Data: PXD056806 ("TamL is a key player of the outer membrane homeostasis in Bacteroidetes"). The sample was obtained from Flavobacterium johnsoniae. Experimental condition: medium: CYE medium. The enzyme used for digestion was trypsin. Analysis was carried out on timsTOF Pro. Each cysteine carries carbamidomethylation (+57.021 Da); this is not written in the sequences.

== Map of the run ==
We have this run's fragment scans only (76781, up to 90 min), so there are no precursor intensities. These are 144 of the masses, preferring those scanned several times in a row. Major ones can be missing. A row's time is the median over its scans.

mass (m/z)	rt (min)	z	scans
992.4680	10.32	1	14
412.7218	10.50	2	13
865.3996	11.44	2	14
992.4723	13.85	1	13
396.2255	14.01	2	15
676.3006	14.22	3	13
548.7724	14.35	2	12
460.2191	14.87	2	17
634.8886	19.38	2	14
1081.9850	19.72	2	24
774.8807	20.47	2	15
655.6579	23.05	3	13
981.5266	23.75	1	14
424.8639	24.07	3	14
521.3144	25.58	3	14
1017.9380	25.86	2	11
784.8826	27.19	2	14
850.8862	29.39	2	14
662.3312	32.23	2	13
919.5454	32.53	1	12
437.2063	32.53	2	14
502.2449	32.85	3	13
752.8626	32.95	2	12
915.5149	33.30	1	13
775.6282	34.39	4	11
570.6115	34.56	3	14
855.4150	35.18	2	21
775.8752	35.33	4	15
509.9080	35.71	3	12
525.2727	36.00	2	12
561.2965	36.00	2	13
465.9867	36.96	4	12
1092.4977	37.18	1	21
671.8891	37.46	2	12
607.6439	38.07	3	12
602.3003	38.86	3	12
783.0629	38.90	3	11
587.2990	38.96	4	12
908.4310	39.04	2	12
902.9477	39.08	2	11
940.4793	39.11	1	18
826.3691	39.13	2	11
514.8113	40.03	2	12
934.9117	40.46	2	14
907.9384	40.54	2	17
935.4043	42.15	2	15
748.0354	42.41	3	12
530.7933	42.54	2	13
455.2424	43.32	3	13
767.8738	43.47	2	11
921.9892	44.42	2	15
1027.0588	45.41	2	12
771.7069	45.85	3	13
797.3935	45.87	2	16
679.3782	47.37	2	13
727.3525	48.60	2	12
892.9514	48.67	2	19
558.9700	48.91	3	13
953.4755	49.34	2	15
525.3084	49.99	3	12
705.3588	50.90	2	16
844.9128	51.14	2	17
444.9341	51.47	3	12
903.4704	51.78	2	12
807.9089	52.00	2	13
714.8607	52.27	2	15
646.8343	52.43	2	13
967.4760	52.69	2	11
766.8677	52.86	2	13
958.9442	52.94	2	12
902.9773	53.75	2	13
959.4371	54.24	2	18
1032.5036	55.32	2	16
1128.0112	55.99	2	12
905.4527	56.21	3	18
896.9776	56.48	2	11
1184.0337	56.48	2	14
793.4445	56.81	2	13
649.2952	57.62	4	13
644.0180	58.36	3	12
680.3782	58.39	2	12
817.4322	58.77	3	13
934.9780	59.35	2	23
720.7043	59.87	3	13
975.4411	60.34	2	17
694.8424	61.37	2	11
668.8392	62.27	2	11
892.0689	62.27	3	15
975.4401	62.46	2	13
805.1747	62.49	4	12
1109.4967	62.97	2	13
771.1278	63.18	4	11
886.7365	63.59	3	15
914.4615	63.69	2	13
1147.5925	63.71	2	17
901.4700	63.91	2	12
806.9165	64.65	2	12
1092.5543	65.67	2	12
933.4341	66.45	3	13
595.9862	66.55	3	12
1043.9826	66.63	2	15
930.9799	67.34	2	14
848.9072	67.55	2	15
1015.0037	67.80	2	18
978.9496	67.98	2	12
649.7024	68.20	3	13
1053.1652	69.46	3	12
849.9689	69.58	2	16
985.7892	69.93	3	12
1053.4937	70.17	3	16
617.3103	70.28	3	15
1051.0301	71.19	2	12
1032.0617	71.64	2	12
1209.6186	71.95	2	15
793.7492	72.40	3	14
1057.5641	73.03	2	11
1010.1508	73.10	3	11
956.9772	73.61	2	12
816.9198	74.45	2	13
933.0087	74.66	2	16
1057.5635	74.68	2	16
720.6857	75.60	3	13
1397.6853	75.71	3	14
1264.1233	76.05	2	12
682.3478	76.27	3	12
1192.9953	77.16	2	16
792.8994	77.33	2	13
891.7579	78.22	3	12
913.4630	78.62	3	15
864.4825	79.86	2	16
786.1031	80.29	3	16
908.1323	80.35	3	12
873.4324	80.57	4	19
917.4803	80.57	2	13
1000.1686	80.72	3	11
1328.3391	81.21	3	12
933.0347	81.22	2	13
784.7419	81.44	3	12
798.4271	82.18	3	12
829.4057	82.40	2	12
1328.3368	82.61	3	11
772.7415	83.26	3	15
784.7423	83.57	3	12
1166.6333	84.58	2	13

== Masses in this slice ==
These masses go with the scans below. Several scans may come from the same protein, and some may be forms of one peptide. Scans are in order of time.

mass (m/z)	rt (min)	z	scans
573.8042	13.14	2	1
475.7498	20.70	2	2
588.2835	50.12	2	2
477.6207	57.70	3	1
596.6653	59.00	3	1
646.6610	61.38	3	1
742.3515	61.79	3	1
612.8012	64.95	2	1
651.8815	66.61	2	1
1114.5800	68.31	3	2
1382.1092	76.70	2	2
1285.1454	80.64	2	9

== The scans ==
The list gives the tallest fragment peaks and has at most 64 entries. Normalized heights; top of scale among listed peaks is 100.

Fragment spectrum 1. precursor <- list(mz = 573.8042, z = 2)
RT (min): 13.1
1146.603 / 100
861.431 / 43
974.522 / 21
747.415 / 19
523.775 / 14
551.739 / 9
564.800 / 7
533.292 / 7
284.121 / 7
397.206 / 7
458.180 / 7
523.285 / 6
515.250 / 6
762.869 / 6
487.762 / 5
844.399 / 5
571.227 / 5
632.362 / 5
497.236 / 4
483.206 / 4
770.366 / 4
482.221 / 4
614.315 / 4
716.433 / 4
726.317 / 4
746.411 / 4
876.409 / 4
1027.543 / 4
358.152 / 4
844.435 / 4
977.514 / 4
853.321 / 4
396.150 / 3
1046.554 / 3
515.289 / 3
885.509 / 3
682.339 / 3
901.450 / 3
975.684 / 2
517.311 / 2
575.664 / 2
Fragment annotation: y4 = 533.292, y5 +V = 632.362, y6 +N = 746.411, y7 +D = 861.431, y8 +I = 974.522, y8²⁺ = 487.762, y9²⁺ +A = 523.285, b5 = 515.250, b6 +V = 614.315, y4-H2O = 515.289, y7-NH3 = 844.399, y9-H2O = 1027.543, b5-H2O = 497.236, b7-NH3 = 726.317, parent-H2O²⁺ = 564.800, parent = 1146.603
Candidate: TAIDNVEKEK
Certainty: 0.99
From: Uncharacterized lipoprotein YddW, UPF0748 family (SAMN05444388_106142, A0A1M5Q0T9)

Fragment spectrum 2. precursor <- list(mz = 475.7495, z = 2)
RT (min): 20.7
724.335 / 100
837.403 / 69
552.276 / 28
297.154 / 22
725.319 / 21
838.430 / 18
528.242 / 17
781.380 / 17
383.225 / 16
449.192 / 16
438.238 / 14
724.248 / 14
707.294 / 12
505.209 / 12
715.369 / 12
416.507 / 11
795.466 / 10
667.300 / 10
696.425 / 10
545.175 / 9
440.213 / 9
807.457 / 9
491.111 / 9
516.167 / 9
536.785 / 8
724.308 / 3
Fragment annotation: y3 +QYK = 438.238, y4 +N = 552.276, y5 +D = 667.300, y6 +G = 724.335, y7 +L = 837.403, y6-NH3 = 707.294
Candidate: LLGDNQYK
Certainty: 0.99
From: Uncharacterized lipoprotein YddW, UPF0748 family (SAMN05444388_106142, A0A1M5Q0T9)

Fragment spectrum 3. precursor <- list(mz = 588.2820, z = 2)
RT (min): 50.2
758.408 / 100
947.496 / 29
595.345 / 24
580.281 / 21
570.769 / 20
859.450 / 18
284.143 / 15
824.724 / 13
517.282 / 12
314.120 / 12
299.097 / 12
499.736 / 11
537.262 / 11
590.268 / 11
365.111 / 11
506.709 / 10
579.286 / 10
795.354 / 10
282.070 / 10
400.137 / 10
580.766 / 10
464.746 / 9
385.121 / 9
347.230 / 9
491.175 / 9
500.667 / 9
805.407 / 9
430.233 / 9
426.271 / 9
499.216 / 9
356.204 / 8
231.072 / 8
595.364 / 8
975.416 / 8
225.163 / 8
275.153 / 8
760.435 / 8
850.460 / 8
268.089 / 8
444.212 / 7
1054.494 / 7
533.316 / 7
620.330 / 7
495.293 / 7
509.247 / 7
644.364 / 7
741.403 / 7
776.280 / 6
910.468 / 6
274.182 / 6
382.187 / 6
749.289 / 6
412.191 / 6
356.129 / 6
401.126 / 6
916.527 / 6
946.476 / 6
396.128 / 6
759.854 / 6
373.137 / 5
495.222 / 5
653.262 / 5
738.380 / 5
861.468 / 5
Fragment annotation: y3 +SIK = 347.230, y5 +TF = 595.345, y6 +Y = 758.408, y7 +T = 859.450, y7²⁺ = 430.233, y8 +S = 946.476, y8-H2O²⁺ = 464.746, b3-H2O = 299.097, b4-NH3 = 401.126, parent-H2O²⁺ = 579.286, int YTFS = 499.216
Candidate: DNSTYTFSIK
Certainty: 0.99
From: Uncharacterized lipoprotein YddW, UPF0748 family (SAMN05444388_106142, A0A1M5Q0T9)

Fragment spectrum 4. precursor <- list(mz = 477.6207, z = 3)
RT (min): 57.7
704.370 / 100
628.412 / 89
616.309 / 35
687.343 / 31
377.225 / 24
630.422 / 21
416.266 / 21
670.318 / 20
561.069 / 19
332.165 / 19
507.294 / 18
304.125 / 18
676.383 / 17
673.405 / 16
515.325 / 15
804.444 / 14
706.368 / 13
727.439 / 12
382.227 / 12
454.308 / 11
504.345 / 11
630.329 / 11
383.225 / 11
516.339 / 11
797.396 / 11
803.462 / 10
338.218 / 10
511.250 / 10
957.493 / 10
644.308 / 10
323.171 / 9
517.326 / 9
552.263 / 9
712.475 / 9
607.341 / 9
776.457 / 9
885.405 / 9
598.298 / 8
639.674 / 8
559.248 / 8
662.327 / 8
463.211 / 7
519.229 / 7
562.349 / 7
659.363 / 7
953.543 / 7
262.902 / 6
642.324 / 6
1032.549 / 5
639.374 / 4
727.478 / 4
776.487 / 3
Fragment annotation: y3 +QIR = 416.266, y4 +V = 515.325, y5 +I = 628.412, y6 +V = 727.478, b6 = 704.370, b3-H2O = 338.218, b5-NH3 = 616.309, b6-NH3 = 687.343
Candidate: KLNYNAVIVQIR
Certainty: 0.90
From: Uncharacterized lipoprotein YddW, UPF0748 family (SAMN05444388_106142, A0A1M5Q0T9)

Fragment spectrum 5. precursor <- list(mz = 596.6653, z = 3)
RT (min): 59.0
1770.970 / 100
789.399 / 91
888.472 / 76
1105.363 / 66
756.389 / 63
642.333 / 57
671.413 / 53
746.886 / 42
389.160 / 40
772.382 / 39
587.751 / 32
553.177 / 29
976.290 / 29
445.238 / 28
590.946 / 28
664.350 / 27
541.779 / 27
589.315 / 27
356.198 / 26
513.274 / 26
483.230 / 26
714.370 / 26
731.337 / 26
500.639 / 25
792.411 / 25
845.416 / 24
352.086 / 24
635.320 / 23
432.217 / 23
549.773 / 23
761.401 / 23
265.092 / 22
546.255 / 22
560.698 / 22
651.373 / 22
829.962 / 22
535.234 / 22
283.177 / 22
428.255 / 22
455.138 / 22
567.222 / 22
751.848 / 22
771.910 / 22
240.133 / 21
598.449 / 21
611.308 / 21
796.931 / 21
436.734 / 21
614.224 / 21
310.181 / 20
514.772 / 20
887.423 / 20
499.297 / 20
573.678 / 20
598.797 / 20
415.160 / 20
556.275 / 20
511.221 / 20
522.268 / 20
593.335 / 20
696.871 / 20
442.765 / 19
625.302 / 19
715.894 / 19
Fragment annotation: b6 = 642.333, b7 +F = 789.399, b8 +V = 888.472, b9²⁺ +H = 513.274, b13²⁺ = 714.370, y14-H2O²⁺ = 771.910, b6-NH3 = 625.302, b7-NH3 = 772.382, b14-NH3²⁺ = 756.389, a7 = 761.401
Candidate: RANVSNFVHTISTTIK
Certainty: 0.90
From: Uncharacterized lipoprotein YddW, UPF0748 family (SAMN05444388_106142, A0A1M5Q0T9)

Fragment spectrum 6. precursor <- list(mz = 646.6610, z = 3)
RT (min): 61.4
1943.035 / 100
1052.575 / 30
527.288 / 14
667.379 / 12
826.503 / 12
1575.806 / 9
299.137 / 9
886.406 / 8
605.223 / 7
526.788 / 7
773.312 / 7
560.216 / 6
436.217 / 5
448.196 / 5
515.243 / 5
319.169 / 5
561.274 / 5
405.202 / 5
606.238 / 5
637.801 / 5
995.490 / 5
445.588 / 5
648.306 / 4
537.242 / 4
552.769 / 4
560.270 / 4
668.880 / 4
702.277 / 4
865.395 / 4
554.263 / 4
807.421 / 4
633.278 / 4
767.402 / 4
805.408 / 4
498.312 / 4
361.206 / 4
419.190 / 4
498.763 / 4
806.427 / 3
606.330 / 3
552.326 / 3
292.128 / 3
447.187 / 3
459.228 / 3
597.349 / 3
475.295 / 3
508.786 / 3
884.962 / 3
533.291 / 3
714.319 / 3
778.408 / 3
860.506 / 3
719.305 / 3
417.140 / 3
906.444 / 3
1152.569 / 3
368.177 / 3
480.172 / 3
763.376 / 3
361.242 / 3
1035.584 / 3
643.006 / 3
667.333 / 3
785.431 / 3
Fragment annotation: y3 +LTK = 361.242, y4 +H = 498.312, y9 = 1052.575, y9²⁺ = 526.788, y12²⁺ +PAL = 667.379, y14²⁺ +YD = 806.427, b4 = 605.223, b5 +P = 702.277, b6 +A = 773.312, b7 +L = 886.406, a2 = 299.137, int YDPA = 447.187
Candidate: YYYDPALPEVQTHLTK
Certainty: 0.90
From: Uncharacterized lipoprotein YddW, UPF0748 family (SAMN05444388_106142, A0A1M5Q0T9)

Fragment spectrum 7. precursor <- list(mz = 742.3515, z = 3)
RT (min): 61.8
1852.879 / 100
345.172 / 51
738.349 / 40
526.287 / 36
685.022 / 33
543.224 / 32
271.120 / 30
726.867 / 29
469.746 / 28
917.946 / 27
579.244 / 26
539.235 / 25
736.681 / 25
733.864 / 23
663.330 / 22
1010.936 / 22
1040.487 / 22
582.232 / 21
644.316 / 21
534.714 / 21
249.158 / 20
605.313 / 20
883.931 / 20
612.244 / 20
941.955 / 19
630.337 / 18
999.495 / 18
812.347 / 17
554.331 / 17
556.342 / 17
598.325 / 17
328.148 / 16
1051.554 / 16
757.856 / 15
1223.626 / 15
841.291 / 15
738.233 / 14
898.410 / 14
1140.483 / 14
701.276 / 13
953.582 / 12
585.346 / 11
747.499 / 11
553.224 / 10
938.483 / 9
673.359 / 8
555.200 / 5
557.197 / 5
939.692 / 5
Fragment annotation: y5 = 605.313, y8 +YIG = 938.483, y8²⁺ = 469.746, y9 +I = 1051.554, y9²⁺ = 526.287, y11 +TA = 1223.626, y17 = 1852.879, y6-H2O = 644.316, y17-H2O²⁺ = 917.946, a2 = 345.172, parent-NH3³⁺ = 736.681
Candidate: WWSENANNTAIYIGHASYK
Certainty: 0.90
From: Uncharacterized lipoprotein YddW, UPF0748 family (SAMN05444388_106142, A0A1M5Q0T9)

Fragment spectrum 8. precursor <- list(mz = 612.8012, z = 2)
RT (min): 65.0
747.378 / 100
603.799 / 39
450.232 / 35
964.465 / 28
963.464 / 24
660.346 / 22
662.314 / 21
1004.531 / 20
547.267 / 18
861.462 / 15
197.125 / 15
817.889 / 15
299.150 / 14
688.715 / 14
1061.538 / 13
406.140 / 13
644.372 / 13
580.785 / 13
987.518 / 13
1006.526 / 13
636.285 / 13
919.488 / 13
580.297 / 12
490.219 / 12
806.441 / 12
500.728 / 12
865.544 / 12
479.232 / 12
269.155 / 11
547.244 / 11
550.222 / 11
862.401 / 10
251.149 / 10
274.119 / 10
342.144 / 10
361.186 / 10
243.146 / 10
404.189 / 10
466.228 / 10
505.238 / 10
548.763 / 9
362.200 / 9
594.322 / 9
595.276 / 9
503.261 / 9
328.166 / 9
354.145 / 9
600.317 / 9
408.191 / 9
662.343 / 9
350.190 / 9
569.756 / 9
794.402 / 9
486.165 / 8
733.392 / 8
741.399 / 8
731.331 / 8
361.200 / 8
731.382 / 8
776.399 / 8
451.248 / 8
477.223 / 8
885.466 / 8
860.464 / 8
Fragment annotation: y2 +WR = 361.200, y4 +AD = 547.267, y5 +L = 660.346, y6 +S = 747.378, y7 +L = 860.464, y9 +SG = 1004.531, y10 +G = 1061.538, b6-H2O = 547.244, b8-H2O = 731.382, parent-H2O²⁺ = 603.799
Candidate: YGSGLSLADWR
Certainty: 0.99
From: Uncharacterized lipoprotein YddW, UPF0748 family (SAMN05444388_106142, A0A1M5Q0T9)

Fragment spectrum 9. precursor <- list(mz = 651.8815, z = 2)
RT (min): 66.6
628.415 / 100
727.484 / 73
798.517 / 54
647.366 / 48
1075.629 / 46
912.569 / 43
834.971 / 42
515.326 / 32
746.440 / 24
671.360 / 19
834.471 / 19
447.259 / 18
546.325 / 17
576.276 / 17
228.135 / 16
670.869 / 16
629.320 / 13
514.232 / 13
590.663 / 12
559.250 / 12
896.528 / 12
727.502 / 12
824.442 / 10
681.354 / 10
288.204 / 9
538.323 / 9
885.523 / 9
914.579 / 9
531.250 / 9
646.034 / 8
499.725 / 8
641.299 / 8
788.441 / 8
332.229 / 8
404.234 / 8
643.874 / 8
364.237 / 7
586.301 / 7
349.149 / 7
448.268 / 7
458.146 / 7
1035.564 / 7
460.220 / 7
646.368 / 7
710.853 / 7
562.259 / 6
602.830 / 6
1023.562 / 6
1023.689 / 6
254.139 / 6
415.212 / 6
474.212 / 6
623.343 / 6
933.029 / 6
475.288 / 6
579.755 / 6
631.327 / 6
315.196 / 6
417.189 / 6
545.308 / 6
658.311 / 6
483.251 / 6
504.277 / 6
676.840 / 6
Compared with scan 4, this peptide measures about 128.09 Da lighter. The peaks in common include scan 4's y4, y5 and y6. Moved by the same mass: scan 4's b6 to 576.276 (b5 here).
Fragment annotation: y2 +IR = 288.204, y4 +VQ = 515.326, y5 +I = 628.415, y6 +V = 727.484, y7 +A = 798.517, y8 +N = 912.569, y9 +Y = 1075.629, y9²⁺ = 538.323, b2 +LN = 228.135, b5 +YNA = 576.276, b7 +VI = 788.441, y8-NH3²⁺ = 448.268, b5-NH3 = 559.250, b6-NH3 = 658.311, int YNA = 349.149
Candidate: LNYNAVIVQIR
Certainty: 0.99
From: Uncharacterized lipoprotein YddW, UPF0748 family (SAMN05444388_106142, A0A1M5Q0T9)

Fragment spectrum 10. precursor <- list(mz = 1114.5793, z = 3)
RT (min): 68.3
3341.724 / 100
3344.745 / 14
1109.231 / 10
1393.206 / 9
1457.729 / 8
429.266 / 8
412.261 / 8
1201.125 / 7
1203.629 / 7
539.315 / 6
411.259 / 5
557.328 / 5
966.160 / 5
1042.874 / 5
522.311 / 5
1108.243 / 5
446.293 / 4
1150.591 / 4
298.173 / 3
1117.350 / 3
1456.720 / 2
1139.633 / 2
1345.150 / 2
Fragment annotation: -
Candidate: not identified

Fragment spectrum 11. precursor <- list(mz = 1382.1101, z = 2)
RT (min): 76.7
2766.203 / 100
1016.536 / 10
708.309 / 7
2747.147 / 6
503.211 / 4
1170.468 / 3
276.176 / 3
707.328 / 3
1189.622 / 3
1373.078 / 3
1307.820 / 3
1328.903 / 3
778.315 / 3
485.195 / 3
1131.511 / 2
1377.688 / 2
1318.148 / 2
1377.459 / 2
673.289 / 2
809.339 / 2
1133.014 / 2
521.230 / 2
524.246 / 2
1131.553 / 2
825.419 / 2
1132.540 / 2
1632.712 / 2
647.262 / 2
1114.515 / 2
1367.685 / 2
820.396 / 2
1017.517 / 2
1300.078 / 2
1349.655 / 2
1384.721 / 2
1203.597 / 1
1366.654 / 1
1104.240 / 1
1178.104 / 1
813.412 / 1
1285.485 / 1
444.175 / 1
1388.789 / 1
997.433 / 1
Fragment annotation: y4 = 521.230, y5 +W = 707.328, y6 +L = 820.396, y8 +PV = 1016.536, y9 +D = 1131.553, b5 = 503.211, b8 +STS = 778.315, b11 +NYD = 1170.468, b12 +D = 1285.485, y9-NH3 = 1114.515, b5-H2O = 485.195, b7-H2O = 673.289, parent-H2O²⁺ = 1373.078
Candidate: GSETQSTSNYDDLYADPVLWMDQK
Certainty: 0.90
From: Uncharacterized lipoprotein YddW, UPF0748 family (SAMN05444388_106142, A0A1M5Q0T9)

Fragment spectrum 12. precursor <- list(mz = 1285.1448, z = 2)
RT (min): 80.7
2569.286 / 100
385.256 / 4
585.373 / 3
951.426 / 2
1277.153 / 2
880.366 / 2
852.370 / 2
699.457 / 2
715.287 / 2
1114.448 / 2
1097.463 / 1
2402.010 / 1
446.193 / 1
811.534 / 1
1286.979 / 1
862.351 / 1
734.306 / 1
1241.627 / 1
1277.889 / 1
Fragment annotation: -
Candidate: unknown

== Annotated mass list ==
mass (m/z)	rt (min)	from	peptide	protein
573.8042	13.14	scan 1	TAIDNVEKEK	Uncharacterized lipoprotein YddW, UPF0748 family (A0A1M5Q0T9)
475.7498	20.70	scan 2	LLGDNQYK	Uncharacterized lipoprotein YddW, UPF0748 family (A0A1M5Q0T9)
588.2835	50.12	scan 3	DNSTYTFSIK	Uncharacterized lipoprotein YddW, UPF0748 family (A0A1M5Q0T9)
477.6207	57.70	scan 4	KLNYNAVIVQIR	Uncharacterized lipoprotein YddW, UPF0748 family (A0A1M5Q0T9)
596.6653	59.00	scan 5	RANVSNFVHTISTTIK	Uncharacterized lipoprotein YddW, UPF0748 family (A0A1M5Q0T9)
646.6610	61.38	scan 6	YYYDPALPEVQTHLTK	Uncharacterized lipoprotein YddW, UPF0748 family (A0A1M5Q0T9)
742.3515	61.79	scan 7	WWSENANNTAIYIGHASYK	Uncharacterized lipoprotein YddW, UPF0748 family (A0A1M5Q0T9)
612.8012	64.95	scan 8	YGSGLSLADWR	Uncharacterized lipoprotein YddW, UPF0748 family (A0A1M5Q0T9)
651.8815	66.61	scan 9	LNYNAVIVQIR	Uncharacterized lipoprotein YddW, UPF0748 family (A0A1M5Q0T9)
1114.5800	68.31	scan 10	unknown	-
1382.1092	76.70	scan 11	GSETQSTSNYDDLYADPVLWMDQK	Uncharacterized lipoprotein YddW, UPF0748 family (A0A1M5Q0T9)
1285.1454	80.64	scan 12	unknown	-

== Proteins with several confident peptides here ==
- Scans 1, 2, 3, 4, 5, 6, 7, 8, 9 and 11: 10 peptides of Uncharacterized lipoprotein YddW, UPF0748 family (SAMN05444388_106142, A0A1M5Q0T9). These scans cover residues 50-59, 71-82, 167-182, 221-247, 272-295, 321-339, 388-395 and 422-431 of its 523 residues.